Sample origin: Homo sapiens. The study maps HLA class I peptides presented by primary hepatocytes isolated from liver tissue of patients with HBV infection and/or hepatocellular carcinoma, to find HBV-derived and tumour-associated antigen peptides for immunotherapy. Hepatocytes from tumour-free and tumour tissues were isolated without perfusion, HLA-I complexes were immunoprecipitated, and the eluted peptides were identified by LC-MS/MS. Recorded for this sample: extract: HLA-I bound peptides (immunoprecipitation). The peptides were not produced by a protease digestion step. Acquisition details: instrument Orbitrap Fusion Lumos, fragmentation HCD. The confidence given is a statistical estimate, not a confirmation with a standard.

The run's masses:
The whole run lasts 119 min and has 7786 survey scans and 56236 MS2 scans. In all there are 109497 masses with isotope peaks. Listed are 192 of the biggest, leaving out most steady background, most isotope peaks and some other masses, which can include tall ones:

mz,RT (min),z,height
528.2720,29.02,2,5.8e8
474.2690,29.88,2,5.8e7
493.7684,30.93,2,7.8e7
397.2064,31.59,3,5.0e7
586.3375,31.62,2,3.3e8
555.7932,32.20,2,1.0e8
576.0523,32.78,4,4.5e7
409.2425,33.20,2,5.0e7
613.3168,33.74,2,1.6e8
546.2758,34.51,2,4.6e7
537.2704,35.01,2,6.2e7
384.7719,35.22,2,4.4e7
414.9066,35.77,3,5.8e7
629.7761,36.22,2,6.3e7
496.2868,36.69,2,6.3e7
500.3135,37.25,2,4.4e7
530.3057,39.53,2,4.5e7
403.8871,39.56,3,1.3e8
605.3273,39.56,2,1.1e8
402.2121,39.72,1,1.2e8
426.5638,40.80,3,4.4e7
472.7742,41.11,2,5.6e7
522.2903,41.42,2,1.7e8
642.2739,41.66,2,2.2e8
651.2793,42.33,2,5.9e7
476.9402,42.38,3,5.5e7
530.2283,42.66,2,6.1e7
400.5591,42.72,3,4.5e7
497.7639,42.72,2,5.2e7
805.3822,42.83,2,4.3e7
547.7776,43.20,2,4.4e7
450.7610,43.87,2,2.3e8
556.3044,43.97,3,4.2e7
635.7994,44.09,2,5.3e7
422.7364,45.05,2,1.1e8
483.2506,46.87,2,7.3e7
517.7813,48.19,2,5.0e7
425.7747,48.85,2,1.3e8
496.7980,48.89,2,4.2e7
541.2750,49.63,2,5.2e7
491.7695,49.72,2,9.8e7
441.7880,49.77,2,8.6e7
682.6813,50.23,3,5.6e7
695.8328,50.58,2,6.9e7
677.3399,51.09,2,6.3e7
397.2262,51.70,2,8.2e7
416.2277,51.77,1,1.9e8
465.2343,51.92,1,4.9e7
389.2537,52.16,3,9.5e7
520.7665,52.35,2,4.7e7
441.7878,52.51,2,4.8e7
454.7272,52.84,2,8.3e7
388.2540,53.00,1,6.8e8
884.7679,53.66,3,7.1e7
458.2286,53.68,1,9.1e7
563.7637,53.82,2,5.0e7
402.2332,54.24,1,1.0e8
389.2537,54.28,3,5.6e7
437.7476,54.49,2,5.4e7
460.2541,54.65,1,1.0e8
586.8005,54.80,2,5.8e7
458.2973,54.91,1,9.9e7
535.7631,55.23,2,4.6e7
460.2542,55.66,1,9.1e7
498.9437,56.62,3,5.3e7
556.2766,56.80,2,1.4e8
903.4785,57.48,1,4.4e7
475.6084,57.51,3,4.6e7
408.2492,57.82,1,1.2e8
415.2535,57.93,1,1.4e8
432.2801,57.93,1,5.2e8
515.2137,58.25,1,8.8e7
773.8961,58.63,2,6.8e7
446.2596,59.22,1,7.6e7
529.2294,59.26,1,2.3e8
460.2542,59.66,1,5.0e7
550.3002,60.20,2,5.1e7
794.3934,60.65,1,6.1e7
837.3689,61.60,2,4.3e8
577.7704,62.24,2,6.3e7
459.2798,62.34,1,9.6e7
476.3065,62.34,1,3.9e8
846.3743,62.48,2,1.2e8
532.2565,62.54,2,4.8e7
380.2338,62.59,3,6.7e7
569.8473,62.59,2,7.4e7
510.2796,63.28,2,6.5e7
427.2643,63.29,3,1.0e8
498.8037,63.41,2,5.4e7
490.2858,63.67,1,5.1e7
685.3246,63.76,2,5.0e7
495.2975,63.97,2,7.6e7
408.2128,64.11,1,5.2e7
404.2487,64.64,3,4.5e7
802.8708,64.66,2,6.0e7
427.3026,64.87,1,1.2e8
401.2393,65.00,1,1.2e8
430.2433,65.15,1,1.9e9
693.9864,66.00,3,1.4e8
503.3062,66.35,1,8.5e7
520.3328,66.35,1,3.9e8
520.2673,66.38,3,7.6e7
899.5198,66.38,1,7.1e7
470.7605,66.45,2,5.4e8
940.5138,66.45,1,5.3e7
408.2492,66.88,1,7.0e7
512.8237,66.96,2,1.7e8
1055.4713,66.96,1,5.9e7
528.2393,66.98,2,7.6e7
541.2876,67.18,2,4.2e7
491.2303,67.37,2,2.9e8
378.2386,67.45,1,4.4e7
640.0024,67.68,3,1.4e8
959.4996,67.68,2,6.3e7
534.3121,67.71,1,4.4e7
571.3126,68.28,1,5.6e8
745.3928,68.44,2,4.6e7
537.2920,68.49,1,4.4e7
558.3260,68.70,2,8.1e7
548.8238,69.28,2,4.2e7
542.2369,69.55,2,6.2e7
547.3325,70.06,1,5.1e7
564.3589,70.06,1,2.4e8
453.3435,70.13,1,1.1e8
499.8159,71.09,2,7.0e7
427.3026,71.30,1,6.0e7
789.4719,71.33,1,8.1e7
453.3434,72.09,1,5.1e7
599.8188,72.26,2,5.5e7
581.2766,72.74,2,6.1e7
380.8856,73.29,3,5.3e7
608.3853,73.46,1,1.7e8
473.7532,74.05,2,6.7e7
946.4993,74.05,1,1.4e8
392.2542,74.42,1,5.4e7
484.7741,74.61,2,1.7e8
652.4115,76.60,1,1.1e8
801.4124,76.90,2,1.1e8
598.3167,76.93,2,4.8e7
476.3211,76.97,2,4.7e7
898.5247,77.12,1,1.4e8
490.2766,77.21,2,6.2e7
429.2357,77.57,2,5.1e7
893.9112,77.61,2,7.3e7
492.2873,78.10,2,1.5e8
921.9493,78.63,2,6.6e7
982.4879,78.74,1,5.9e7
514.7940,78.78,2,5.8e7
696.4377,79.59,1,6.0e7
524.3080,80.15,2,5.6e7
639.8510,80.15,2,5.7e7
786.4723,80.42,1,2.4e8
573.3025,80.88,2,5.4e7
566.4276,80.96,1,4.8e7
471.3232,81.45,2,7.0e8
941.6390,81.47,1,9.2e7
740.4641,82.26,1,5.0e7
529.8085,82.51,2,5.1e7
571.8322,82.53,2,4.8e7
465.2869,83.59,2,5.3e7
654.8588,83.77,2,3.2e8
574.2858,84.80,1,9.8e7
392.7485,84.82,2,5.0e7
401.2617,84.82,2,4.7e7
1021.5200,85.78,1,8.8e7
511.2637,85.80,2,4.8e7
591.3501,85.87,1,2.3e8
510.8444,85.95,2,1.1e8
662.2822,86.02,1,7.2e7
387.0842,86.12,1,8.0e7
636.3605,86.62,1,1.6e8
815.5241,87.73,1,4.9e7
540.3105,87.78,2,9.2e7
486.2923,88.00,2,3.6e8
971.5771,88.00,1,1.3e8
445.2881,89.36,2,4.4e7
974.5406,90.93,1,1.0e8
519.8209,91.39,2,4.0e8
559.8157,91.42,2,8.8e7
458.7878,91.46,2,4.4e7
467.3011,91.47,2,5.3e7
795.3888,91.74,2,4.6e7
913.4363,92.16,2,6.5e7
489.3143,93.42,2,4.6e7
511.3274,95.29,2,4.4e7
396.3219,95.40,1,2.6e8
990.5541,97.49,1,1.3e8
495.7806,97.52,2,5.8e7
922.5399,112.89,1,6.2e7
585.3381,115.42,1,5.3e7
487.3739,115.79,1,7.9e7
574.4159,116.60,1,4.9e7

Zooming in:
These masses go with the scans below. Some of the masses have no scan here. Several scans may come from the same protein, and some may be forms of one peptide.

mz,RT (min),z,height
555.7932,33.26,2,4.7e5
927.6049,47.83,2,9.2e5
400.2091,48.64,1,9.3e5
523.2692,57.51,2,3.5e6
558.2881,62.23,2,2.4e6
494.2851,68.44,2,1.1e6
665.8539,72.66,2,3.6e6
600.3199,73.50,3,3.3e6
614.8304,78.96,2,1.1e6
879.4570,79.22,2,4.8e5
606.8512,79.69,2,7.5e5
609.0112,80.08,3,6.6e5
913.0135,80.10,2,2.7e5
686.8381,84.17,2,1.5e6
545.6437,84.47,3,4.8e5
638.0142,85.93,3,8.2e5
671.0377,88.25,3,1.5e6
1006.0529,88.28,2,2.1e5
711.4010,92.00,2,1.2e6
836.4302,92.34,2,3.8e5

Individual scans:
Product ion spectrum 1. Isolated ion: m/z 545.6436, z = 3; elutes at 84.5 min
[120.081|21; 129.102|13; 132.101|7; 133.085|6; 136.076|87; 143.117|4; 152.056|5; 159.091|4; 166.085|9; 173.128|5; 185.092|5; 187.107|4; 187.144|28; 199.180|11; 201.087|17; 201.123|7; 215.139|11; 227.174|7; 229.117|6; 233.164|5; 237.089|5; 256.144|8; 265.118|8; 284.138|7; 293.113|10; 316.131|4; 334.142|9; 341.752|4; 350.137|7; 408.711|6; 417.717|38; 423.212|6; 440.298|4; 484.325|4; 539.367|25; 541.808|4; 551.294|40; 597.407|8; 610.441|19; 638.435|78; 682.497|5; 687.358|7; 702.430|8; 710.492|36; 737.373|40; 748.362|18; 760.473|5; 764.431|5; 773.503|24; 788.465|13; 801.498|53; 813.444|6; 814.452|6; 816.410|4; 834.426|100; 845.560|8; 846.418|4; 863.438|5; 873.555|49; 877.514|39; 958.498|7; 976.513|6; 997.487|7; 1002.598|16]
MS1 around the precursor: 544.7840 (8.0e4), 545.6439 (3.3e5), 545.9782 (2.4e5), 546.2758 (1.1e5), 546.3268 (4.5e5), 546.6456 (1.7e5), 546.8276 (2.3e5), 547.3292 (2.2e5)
Annotated peaks:
mz,ion
834.426,y6
136.076,immonium Y
638.435,b6
801.498,b7
551.294,y4
737.373,y5
417.717,y6++
539.367,b5
773.503,a7
120.081,immonium F
610.441,a6
199.180,internal LL-CO
166.085,y1
256.144,internal PW-CO
227.174,internal LL
284.138,internal PW
997.487,y7
408.711,y6-H2O++
440.298,b4
159.091,immonium W
816.410,y6-H2O
Peptide candidates:
* GRLLVVYPWTQRF: firm
Source protein: Hemoglobin subunit beta (HBB, P68871) (or a close relative)

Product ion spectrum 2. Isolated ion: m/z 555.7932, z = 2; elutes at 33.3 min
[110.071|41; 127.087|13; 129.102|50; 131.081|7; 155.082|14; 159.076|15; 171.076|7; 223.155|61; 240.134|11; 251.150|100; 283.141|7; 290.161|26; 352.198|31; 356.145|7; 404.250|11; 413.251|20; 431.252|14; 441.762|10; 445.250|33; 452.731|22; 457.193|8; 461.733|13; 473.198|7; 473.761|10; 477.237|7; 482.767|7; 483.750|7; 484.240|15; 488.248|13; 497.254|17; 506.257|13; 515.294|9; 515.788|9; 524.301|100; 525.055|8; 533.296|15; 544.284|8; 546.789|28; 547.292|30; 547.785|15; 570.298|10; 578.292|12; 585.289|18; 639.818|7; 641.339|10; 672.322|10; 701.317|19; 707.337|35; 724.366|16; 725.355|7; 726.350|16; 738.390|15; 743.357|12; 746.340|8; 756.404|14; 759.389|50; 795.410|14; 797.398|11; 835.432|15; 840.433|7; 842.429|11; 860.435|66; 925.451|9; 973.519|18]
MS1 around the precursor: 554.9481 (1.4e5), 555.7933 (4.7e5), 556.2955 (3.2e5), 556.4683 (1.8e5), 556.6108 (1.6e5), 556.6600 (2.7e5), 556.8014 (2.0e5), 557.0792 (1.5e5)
Annotated peaks:
mz,ion
251.150,b2
860.435,y8
223.155,a2
759.389,y7
110.071,immonium H
707.337,b6
352.198,b3
547.292,precursor-H2O++ iso1
546.789,precursor-H2O++
452.731,b8-H2O++
973.519,y9
497.254,b9++
159.076,internal SA
533.296,y5
484.240,internal PEEK
835.432,b7
488.248,b9-H2O++
461.733,b8++
578.292,b5
842.429,y8-H2O
404.250,y4
457.193,internal TPEE
356.145,internal PEE
131.081,internal SA-CO
Peptide candidates:
* HLTPEEKSAV: firm
Source protein: Hemoglobin subunit beta (HBB, P68871) (or a close relative)

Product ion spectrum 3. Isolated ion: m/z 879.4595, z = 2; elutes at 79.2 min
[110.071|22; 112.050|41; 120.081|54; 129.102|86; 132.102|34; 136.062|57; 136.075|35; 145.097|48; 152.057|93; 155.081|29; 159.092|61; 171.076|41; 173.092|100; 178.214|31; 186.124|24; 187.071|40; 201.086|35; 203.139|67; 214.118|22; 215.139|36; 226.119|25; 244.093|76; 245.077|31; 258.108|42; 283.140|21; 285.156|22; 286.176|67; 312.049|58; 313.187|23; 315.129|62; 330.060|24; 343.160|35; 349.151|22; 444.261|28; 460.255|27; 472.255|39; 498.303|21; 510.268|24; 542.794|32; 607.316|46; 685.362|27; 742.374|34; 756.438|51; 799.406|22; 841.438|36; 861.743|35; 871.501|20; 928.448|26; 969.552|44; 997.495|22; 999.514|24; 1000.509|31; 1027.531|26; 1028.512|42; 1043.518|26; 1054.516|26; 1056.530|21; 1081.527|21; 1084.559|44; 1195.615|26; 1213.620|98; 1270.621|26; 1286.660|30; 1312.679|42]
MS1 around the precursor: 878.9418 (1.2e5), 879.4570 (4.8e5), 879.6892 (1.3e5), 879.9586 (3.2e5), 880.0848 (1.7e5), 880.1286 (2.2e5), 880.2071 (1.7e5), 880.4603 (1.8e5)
Annotated peaks:
mz,ion
173.092,b2
1213.620,b11
244.093,internal GGE
203.139,y2
286.176,b3
315.129,internal GGEA
159.092,immonium W
756.438,b7
145.097,a2
607.316,b11++
969.552,b9
1312.679,b12
258.108,internal GEA
472.255,b4
343.160,internal EVGG
132.102,y1
542.794,b10++
1286.660,y13
155.081,b2-H2O
444.261,a4
685.362,b13++
1195.615,b11-H2O
313.187,internal VNV
214.118,internal VGG
Peptide candidates:
* TALWGKVNVDEVGGEAL: firm
Source protein: Hemoglobin subunit beta (HBB, P68871) (or a close relative)

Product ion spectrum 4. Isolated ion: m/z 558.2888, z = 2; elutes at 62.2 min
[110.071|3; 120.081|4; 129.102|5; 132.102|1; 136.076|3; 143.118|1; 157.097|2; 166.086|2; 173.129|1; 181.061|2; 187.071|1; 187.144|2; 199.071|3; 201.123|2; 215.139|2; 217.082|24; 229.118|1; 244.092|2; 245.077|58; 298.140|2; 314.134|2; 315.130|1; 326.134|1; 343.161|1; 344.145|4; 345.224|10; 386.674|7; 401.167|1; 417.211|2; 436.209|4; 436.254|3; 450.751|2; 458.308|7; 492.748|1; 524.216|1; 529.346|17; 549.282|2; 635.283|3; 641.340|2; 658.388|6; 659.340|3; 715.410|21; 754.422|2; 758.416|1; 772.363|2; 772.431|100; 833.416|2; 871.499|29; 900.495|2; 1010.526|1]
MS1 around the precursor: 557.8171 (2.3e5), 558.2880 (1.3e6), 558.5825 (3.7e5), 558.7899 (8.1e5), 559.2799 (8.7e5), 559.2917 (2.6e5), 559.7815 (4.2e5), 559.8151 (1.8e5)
Annotated peaks:
mz,ion
772.431,y8
245.077,b2
871.499,y9
217.082,a2
715.410,y7
529.346,y5
345.224,y3
458.308,y4
658.388,y6
129.102,internal VG-CO
344.145,b3
436.254,y9++
157.097,internal VG
754.422,y8-H2O
244.092,internal GGE
549.282,precursor-H2O++
201.123,internal EV-CO
315.130,internal GGEA
187.071,internal GE
229.118,internal EV
326.134,b3-H2O
343.161,internal EVGG
401.167,b4
132.102,y1
Peptide candidates:
* DEVGGEALGRL: firm
Source protein: Hemoglobin subunit beta (HBB, P68871) (or a close relative)

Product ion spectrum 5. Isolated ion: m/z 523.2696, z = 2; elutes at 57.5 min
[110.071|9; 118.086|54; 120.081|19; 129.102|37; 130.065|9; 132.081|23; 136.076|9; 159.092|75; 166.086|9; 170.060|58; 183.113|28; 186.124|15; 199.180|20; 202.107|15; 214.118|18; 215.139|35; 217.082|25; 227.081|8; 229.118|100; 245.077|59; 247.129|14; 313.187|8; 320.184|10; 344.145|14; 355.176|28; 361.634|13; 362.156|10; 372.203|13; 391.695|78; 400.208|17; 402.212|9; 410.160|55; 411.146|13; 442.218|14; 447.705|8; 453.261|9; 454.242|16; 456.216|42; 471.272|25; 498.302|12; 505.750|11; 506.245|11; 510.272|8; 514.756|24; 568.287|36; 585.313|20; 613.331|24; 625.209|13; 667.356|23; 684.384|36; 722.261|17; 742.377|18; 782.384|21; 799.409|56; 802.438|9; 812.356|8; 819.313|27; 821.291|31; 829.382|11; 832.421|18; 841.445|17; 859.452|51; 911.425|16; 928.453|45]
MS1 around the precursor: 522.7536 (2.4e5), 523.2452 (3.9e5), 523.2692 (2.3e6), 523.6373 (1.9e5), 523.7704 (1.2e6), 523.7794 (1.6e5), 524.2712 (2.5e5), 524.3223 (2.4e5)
Annotated peaks:
mz,ion
229.118,y2-H2O
391.695,b7-NH3++
159.092,immonium W
245.077,internal DE
799.409,b7
118.086,y1
859.452,y8
928.453,b8
456.216,b8-NH3++
568.287,b5-NH3
684.384,b6
355.176,b3-NH3
471.272,b4
217.082,internal DE-CO
514.756,precursor-NH3++
667.356,b6-NH3
782.384,b7-NH3
585.313,b5
214.118,internal VN
841.445,y8-H2O
400.208,b7++
911.425,b8-NH3
454.242,b4-NH3
186.124,internal GK
247.129,y2
344.145,y3-H2O
372.203,b3
362.156,y3
453.261,b4-H2O
802.438,y7
313.187,internal VNV
Peptide candidates:
* WGKVNVDEV: firm
Source protein: Hemoglobin subunit beta (HBB, P68871) (or a close relative)

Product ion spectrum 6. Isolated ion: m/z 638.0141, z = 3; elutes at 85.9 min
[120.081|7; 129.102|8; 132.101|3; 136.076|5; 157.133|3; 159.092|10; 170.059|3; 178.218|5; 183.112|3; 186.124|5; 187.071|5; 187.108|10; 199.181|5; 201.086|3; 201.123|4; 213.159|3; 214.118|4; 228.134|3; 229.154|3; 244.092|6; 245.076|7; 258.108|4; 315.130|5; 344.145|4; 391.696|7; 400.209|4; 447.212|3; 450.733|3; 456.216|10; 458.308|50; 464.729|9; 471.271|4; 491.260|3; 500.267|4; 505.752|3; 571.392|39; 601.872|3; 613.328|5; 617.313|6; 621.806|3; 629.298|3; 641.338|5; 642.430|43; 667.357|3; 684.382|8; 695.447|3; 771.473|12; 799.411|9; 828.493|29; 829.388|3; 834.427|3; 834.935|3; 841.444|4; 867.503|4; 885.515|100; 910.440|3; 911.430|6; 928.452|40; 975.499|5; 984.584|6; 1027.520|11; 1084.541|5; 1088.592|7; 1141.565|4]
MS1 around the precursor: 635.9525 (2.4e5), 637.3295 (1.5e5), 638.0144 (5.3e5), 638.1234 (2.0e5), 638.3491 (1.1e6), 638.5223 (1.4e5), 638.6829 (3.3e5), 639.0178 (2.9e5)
Relative to scan 5, this peptide measures about 866.50 Da heavier. Shared peaks include that scan's b4, b6, b7, b7++ and b8. Shifted by that mass: scan 5's y1 to 984.584 (y10 here).
Annotated peaks:
mz,ion
885.515,y9
458.308,y4
642.430,y6
928.452,b8
571.392,y5
828.493,y8
771.473,y7
1027.520,b9
159.092,immonium W
456.216,b8-NH3++
799.411,b7
464.729,b8++
684.382,b6
391.696,b7-NH3++
245.076,internal DE
984.584,y10
244.092,internal GGE
911.430,b8-NH3
315.130,internal GGEA
1084.541,b10
186.124,internal GK
187.071,internal GE
400.209,b7++
214.118,internal VN
344.145,internal VDE
258.108,internal GEA
471.271,b4
1141.565,b11
867.503,y9-H2O
201.086,internal EA
910.440,b8-H2O
834.935,b16++ iso1
132.101,y1
505.752,b9-NH3++
834.427,b16++
667.357,b6-NH3
Peptide candidates:
* WGKVNVDEVGGEALGRLL: firm
Source protein: Hemoglobin subunit beta (HBB, P68871) (or a close relative)

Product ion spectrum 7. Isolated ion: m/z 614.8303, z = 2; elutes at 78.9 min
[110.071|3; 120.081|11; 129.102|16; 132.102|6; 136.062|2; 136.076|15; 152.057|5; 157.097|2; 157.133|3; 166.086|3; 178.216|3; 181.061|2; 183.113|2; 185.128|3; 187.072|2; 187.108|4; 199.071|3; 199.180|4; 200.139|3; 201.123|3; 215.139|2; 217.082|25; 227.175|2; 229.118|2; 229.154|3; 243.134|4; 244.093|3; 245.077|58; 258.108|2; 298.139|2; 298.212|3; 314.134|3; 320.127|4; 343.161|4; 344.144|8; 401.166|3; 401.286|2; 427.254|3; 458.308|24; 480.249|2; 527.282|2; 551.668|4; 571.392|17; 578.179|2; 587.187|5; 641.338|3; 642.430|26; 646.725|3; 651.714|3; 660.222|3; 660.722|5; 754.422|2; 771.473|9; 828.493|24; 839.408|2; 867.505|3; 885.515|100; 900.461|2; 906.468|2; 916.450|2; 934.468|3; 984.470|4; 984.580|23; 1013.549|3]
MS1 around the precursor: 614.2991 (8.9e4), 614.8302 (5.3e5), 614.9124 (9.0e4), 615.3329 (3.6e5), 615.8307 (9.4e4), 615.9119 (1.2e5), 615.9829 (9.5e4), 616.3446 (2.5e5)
Against scan 4, the neutral mass is about 113.08 Da heavier. Shared peaks include that scan's b2, b3, b4 and y1. Moved by the same mass: scan 4's y3 to 458.308 (y4 here), y4 to 571.392 (y5 here), y5 to 642.430 (y6 here), y6 to 771.473 (y7 here), y7 to 828.493 (y8 here).
Annotated peaks:
mz,ion
885.515,y9
245.077,b2
642.430,y6
217.082,a2
828.493,y8
458.308,y4
984.580,y10
571.392,y5
129.102,internal VG-CO
771.473,y7
344.144,b3
132.102,y1
343.161,internal EVGG
984.470,b10
185.128,internal AL
244.093,internal GGE
401.166,b4
201.123,internal EV-CO
867.505,y9-H2O
157.133,internal AL-CO
157.097,internal VG
227.175,y2-H2O
258.108,internal GEA
187.072,internal GE
229.118,internal EV
401.286,y3
Peptide candidates:
* DEVGGEALGRLL: firm
Source protein: Hemoglobin subunit beta (HBB, P68871) (or a close relative)

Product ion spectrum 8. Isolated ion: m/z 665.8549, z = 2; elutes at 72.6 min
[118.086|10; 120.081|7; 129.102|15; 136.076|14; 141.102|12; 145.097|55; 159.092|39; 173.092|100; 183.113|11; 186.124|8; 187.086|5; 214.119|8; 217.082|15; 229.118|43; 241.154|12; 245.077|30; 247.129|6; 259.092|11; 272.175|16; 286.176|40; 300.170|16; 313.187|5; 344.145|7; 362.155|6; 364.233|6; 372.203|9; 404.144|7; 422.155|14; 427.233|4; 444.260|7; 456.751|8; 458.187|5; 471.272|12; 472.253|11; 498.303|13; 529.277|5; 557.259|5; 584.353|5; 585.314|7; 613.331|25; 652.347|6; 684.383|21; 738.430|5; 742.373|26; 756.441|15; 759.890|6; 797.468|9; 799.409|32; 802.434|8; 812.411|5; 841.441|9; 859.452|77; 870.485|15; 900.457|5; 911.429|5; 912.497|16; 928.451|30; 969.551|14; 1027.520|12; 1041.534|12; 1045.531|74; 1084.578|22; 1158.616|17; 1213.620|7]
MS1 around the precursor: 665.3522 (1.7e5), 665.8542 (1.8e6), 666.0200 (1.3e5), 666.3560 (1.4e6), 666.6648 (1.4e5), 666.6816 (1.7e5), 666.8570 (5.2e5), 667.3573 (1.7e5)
Relative to scan 5, this peptide measures about 285.17 Da heavier. Recurring here: scan 5's y1, y2, y3, y7 and y8. Shifted by that mass: scan 5's b4 to 756.441 (b7 here), b5 to 870.485 (b8 here), b6 to 969.551 (b9 here), b7 to 1084.578 (b10 here), b8 to 1213.620 (b11 here).
Annotated peaks:
mz,ion
173.092,b2
859.452,y8
1045.531,y9
145.097,a2
229.118,y2-H2O
286.176,b3
159.092,immonium W
245.077,internal DE
1084.578,b10
1158.616,y10
300.170,internal LW
272.175,internal LW-CO
217.082,internal DE-CO
756.441,b7
870.485,b8
969.551,b9
471.272,internal WGKV
1027.520,y9-H2O
472.253,b4
118.086,y1
372.203,internal WGK
841.441,y8-H2O
186.124,internal GK
214.119,internal VN
802.434,y7
344.145,y3-H2O
1213.620,b11
444.260,a4
362.155,y3
247.129,y2
458.187,internal NVDE
313.187,internal VNV
738.430,b7-H2O
529.277,b5
557.259,y5-H2O
427.233,b8-NH3++
Peptide candidates:
* TALWGKVNVDEV: firm
Source protein: Hemoglobin subunit beta (HBB, P68871) (or a close relative)

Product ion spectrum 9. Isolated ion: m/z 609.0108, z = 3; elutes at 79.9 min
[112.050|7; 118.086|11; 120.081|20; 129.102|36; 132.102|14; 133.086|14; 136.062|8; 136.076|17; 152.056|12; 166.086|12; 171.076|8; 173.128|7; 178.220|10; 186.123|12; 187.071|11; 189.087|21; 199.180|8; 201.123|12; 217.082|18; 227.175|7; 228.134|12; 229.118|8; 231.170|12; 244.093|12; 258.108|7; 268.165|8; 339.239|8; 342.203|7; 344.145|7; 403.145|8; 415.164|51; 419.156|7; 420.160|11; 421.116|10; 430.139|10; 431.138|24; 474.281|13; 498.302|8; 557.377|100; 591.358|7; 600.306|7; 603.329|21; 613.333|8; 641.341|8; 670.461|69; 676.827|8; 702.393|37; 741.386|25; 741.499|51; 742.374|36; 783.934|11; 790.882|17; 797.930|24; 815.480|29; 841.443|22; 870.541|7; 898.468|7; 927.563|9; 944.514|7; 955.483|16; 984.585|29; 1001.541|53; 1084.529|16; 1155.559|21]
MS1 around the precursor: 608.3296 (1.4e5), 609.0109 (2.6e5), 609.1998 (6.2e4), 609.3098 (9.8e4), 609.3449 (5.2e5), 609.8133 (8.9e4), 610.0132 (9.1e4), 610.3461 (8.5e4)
Annotated peaks:
mz,ion
557.377,y5
670.461,y6
741.499,y7
742.374,b7
984.585,y10
741.386,b15++
797.930,b16++
841.443,b8
1155.559,b12
603.329,precursor-NH3+++
1084.529,b11
955.483,b10
186.123,b2
231.170,y2
201.123,internal EV-CO
244.093,internal GGE
118.086,y1
187.071,internal GE
927.563,y9
199.180,internal LL-CO
613.333,b6
229.118,internal EV
498.302,b5
268.165,b3-NH3
870.541,y8
344.145,internal VDE
227.175,internal LL
258.108,internal GEA
898.468,b9
Peptide candidates:
* GKVNVDEVGGEALGRLLV: firm
Source protein: Hemoglobin subunit beta (HBB, P68871) (or a close relative)

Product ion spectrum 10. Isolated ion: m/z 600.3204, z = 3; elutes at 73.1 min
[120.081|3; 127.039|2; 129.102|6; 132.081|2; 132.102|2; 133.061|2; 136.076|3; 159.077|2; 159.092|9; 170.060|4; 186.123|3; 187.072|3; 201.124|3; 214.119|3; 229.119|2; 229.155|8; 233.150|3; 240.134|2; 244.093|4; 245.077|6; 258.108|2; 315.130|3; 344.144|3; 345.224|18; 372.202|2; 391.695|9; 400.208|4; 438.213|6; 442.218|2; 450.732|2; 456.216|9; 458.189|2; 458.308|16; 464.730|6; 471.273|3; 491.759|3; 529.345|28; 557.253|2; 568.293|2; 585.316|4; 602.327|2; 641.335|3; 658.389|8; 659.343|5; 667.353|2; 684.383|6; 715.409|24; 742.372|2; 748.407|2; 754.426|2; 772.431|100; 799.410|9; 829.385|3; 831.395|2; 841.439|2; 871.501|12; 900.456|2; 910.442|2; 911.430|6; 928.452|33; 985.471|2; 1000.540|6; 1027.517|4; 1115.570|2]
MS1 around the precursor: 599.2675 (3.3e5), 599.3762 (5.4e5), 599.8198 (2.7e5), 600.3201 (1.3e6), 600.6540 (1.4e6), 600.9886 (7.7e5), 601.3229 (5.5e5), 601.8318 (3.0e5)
Against scan 6, this peptide measures about 113.08 Da lighter. Recurring here: that scan's b4, b6, b7, b7++, b8, b8++, b9 and y1. Moved by the same mass: that scan's y4 to 345.224 (y3 here), y5 to 458.308 (y4 here), y6 to 529.345 (y5 here), y7 to 658.389 (y6 here), y8 to 715.409 (y7 here).
Annotated peaks:
mz,ion
772.431,y8
928.452,b8
529.345,y5
715.409,y7
345.224,y3
458.308,y4
871.501,y9
391.695,b7-NH3++
159.092,immonium W
799.410,b7
456.216,b8-NH3++
658.389,y6
464.730,b8++
245.077,internal DE
684.383,b6
911.430,b8-NH3
1000.540,y10
244.093,internal GGE
400.208,b7++
1027.517,b9
585.316,b5
186.123,internal GK
201.124,internal EV-CO
344.144,internal VDE
214.119,internal VN
315.130,internal GGEA
471.273,b4
187.072,internal GE
132.102,y1
754.426,y8-H2O
568.293,b5-NH3
1115.570,y11
910.442,b8-H2O
159.077,internal GE-CO
372.202,b3
667.353,b6-NH3
258.108,internal GEA
900.456,a8
458.189,internal NVDE
229.119,internal EV
Peptide candidates:
* WGKVNVDEVGGEALGRL: firm
Source protein: Hemoglobin subunit beta (HBB, P68871) (or a close relative)

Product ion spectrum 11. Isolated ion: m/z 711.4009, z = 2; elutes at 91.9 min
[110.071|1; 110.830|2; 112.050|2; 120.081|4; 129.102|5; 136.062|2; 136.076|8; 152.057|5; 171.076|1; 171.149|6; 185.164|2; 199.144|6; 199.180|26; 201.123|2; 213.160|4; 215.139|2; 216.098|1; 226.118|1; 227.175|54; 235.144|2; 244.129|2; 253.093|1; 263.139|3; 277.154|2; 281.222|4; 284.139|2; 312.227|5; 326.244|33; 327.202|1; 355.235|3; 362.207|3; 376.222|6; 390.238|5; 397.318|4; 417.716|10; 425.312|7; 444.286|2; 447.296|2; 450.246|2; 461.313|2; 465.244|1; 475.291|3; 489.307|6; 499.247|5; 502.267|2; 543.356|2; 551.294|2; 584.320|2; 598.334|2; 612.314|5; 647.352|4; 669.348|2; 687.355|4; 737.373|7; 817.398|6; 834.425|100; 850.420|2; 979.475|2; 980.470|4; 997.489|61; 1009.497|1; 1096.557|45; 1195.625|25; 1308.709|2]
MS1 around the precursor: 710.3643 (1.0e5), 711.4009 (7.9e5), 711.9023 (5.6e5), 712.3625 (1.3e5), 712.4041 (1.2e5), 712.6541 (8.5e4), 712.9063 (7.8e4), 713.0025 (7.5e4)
Relative to scan 1, this peptide measures about 213.12 Da lighter. Shared peaks include that scan's y4, y5, y6, y6++ and y7. Moved by the same mass: that scan's b4 to 227.175 (b2 here), b5 to 326.244 (b3 here), b6 to 425.312 (b4 here).
Annotated peaks:
mz,ion
834.425,y6
997.489,y7
227.175,b2
1096.557,y8
326.244,b3
199.180,a2
1195.625,y9
417.716,y6++
136.076,immonium Y
425.312,b4
737.373,y5
171.149,internal VV-CO
199.144,internal VV
817.398,y6-NH3
499.247,y7++
312.227,internal LVV
120.081,immonium F
397.318,a4
980.470,y7-NH3
213.160,internal LV
362.207,internal VVY
475.291,internal LVVY
263.139,internal VY
551.294,y4
669.348,internal PWTQR
185.164,internal LV-CO
979.475,y7-H2O
1308.709,y10
235.144,internal VY-CO
450.246,y3
284.139,internal PW
Peptide candidates:
* LLVVYPWTQRF: firm
Source protein: Hemoglobin subunit beta (HBB, P68871) (or a close relative)

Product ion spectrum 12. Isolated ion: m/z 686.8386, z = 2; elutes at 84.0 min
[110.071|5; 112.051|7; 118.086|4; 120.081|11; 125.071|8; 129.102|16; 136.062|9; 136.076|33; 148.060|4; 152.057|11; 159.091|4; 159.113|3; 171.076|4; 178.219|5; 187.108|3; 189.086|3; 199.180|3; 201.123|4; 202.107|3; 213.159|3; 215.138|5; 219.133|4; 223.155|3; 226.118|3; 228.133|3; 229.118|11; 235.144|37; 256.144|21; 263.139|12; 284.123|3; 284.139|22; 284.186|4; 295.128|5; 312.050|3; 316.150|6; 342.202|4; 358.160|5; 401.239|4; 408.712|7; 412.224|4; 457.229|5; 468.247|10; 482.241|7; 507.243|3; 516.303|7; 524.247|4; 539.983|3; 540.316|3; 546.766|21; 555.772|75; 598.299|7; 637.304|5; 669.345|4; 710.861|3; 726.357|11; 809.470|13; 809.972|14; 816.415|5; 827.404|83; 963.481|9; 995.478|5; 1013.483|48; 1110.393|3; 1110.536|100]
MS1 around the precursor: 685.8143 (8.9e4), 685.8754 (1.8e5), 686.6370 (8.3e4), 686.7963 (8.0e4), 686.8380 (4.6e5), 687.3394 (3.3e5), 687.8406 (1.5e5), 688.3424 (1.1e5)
Annotated peaks:
mz,ion
1110.536,y8
827.404,y6
555.772,y8++
1013.483,y7
235.144,a2
136.076,immonium Y
284.139,internal PW
546.766,y8-H2O++
256.144,internal PW-CO
263.139,b2
726.357,y5
120.081,immonium F
598.299,y4
295.128,y2
995.478,y7-H2O
816.415,internal PWTQRF
637.304,y9++
148.060,y1
159.091,immonium W
669.345,internal PWTQR
507.243,y7++
Peptide candidates:
* VYPWTQRFFE: firm
Source protein: Hemoglobin subunit beta (HBB, P68871) (or a close relative)

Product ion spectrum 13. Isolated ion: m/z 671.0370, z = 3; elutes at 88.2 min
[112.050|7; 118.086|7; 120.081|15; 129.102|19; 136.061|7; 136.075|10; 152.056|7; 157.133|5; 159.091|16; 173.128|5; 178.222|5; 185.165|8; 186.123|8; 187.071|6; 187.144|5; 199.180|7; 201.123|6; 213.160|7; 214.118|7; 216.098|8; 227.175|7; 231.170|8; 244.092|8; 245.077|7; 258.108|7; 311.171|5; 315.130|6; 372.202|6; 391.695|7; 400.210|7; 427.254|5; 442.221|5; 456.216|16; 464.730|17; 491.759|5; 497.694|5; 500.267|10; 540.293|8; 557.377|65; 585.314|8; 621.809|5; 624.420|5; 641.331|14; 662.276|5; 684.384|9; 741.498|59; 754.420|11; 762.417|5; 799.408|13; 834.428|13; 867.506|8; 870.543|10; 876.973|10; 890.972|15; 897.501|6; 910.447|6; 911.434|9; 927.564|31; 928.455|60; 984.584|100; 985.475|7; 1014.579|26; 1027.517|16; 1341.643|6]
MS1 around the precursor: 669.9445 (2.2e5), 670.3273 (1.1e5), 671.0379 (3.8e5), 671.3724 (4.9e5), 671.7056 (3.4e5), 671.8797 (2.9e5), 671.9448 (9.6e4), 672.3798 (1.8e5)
Compared with scan 6, the neutral mass is about 99.07 Da heavier. Shared peaks include scan 6's b6, b7, b7++, b8, b8++, b9 and b16++. Moved by the same mass: scan 6's y1 to 231.170 (y2 here), y4 to 557.377 (y5 here), y6 to 741.498 (y7 here), y7 to 870.543 (y8 here), y8 to 927.564 (y9 here).
Annotated peaks:
mz,ion
984.584,y10
557.377,y5
928.455,b8
741.498,y7
927.564,y9
464.730,b8++
456.216,b8-NH3++
159.091,immonium W
1027.517,b9
890.972,b17++
799.408,b7
834.428,b16++
870.543,y8
684.384,b6
911.434,b8-NH3
186.123,internal GK
585.314,b5
244.092,internal GGE
231.170,y2
118.086,y1
245.077,internal DE
213.160,y2-H2O
391.695,b7-NH3++
199.180,internal LL-CO
258.108,internal GEA
214.118,internal VN
400.210,b7++
227.175,internal LL
372.202,b3
1341.643,b13
315.130,internal GGEA
187.071,internal GE
910.447,b8-H2O
762.417,y15-NH3++
427.254,y8-NH3++
Peptide candidates:
* WGKVNVDEVGGEALGRLLV: firm
Source protein: Hemoglobin subunit beta (HBB, P68871) (or a close relative)

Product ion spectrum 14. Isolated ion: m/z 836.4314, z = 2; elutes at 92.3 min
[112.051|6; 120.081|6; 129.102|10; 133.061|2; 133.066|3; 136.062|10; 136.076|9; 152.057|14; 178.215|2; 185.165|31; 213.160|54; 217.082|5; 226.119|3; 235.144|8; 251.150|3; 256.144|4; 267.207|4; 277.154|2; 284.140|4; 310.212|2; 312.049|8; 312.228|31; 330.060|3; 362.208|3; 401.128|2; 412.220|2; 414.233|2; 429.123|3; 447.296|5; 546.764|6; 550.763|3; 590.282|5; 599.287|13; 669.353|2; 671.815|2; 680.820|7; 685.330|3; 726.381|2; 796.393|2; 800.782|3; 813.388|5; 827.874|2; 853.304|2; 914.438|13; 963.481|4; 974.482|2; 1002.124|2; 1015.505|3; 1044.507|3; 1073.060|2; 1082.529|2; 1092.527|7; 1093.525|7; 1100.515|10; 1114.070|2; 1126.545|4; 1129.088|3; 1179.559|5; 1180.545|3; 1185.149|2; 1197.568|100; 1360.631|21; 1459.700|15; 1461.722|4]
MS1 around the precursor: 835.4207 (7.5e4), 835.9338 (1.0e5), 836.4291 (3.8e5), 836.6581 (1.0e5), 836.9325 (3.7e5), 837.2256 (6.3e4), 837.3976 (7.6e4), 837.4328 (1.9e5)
Annotated peaks:
mz,ion
1197.568,y9
213.160,b2
312.228,b3
185.165,a2
1360.631,y10
1459.700,y11
599.287,y9++
914.438,y7
1100.515,y8
136.076,immonium Y
680.820,y10++
120.081,immonium F
1179.559,y9-H2O
813.388,y6
590.282,y9-H2O++
217.082,y2-H2O
284.140,internal PW
256.144,internal PW-CO
685.330,y5
362.208,internal VVY
1180.545,y9-NH3
550.763,y8++
671.815,y10-H2O++
Peptide candidates:
* LVVYPWTQRFFES: firm
Source protein: Hemoglobin subunit beta (HBB, P68871) (or a close relative)

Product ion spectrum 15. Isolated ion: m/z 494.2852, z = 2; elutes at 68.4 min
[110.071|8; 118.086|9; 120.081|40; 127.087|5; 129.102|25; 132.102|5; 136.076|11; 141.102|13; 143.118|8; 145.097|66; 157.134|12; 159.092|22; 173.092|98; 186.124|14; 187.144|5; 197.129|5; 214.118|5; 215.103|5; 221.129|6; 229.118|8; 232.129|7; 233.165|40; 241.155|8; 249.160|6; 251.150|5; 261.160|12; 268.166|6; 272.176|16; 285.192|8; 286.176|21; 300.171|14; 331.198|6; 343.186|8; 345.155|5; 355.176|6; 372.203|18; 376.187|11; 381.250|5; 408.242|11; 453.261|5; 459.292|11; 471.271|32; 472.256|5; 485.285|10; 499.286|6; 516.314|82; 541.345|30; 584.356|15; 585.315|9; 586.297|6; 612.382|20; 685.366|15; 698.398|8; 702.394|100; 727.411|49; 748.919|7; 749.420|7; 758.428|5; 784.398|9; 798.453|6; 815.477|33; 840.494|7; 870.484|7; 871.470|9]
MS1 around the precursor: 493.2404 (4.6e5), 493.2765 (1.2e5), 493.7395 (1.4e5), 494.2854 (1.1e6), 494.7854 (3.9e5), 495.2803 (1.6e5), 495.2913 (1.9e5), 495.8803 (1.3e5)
Against scan 8, this peptide measures about 343.14 Da lighter. Shared peaks include that scan's b2, b3, b4, b8 and y1. Shifted by that mass: scan 8's y7 to 459.292 (y4 here), y8 to 516.314 (y5 here), y9 to 702.394 (y6 here), y10 to 815.477 (y7 here).
Annotated peaks:
mz,ion
702.394,y6
173.092,b2
516.314,y5
145.097,a2
815.477,y7
471.271,internal WGKV
159.092,immonium W
286.176,b3
372.203,internal WGK
272.176,internal LW-CO
685.366,y6-NH3
186.124,internal GK
300.171,internal LW
459.292,y4
408.242,y7++
485.285,internal LWGK
118.086,y1
343.186,y6-NH3++
285.192,internal GKV
870.484,b8
232.129,y2
798.453,y7-NH3
499.286,y5-NH3
268.166,b3-H2O
331.198,y3
472.256,b4
215.103,y2-NH3
214.118,y2-H2O
Peptide candidates:
* TALWGKVNV: firm
Source protein: Hemoglobin subunit beta (HBB, P68871) (or a close relative)

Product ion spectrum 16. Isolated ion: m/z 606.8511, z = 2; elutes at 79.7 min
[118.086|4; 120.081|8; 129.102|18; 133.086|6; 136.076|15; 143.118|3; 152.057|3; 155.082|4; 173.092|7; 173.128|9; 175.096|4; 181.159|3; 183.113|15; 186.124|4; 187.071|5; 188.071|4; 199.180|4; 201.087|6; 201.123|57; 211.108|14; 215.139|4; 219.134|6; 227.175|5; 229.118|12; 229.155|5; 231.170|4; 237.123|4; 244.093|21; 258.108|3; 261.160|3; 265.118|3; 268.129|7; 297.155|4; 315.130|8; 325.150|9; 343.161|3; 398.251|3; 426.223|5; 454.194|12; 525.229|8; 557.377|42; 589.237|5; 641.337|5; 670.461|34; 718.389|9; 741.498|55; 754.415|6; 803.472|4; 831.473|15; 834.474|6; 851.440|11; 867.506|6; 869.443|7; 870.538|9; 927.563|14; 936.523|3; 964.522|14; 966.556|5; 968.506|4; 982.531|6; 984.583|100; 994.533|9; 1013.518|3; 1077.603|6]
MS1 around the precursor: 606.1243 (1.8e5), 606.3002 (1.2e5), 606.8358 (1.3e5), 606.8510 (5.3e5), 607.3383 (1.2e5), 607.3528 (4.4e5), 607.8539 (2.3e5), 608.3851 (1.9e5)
Relative to scan 9, this peptide measures about 612.32 Da lighter. Shared peaks include scan 9's y1, y2, y5, y6, y7, y8, y9 and y10. Shifted by that mass: scan 9's b8 to 229.118 (b2 here), b10 to 343.161 (b4 here).
Annotated peaks:
mz,ion
984.583,y10
201.123,a2
741.498,y7
557.377,y5
670.461,y6
244.093,internal GGE
211.108,b2-H2O
927.563,y9
964.522,b10-H2O
454.194,b5-H2O
229.118,b2
851.440,b9-H2O
870.538,y8
325.150,b4-H2O
525.229,b6-H2O
315.130,internal GGEA
869.443,b9
173.092,internal EA-CO
268.129,b3-H2O
982.531,b10
1077.603,b11-H2O
201.087,internal EA
187.071,internal GE
227.175,internal LL
426.223,b9-H2O++
231.170,y2
118.086,y1
199.180,internal LL-CO
258.108,internal GEA
398.251,internal ALGR
343.161,b4
Peptide candidates:
* EVGGEALGRLLV: firm
Source protein: Hemoglobin subunit beta (HBB, P68871) (or a close relative)

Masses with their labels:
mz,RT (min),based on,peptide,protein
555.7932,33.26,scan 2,HLTPEEKSAV,HBB (or a close relative)
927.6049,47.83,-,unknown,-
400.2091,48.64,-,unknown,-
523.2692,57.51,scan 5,WGKVNVDEV,HBB (or a close relative)
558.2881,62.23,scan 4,DEVGGEALGRL,HBB (or a close relative)
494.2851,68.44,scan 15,TALWGKVNV,HBB (or a close relative)
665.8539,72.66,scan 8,TALWGKVNVDEV,HBB (or a close relative)
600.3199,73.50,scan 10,WGKVNVDEVGGEALGRL,HBB (or a close relative)
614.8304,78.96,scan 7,DEVGGEALGRLL,HBB (or a close relative)
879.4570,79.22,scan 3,TALWGKVNVDEVGGEAL,HBB (or a close relative)
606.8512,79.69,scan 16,EVGGEALGRLLV,HBB (or a close relative)
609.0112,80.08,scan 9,GKVNVDEVGGEALGRLLV,HBB (or a close relative)
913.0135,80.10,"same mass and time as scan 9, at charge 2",GKVNVDEVGGEALGRLLV,HBB (or a close relative)
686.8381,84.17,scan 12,VYPWTQRFFE,HBB (or a close relative)
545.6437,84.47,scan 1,GRLLVVYPWTQRF,HBB (or a close relative)
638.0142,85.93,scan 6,WGKVNVDEVGGEALGRLL,HBB (or a close relative)
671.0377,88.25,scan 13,WGKVNVDEVGGEALGRLLV,HBB (or a close relative)
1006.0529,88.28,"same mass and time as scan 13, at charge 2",WGKVNVDEVGGEALGRLLV,HBB (or a close relative)
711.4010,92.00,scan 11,LLVVYPWTQRF,HBB (or a close relative)
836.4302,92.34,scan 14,LVVYPWTQRFFES,HBB (or a close relative)

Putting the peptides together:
- Scans 1, 2, 3, 4, 5, 6, 7, 8, 9, 10, 11, 12, 13, 14, 15 and 16: 16 peptides of Hemoglobin subunit beta (HBB, P68871). These scans cover residues 3-45 of its 147 residues. 4 of the peptides could also come from a close relative.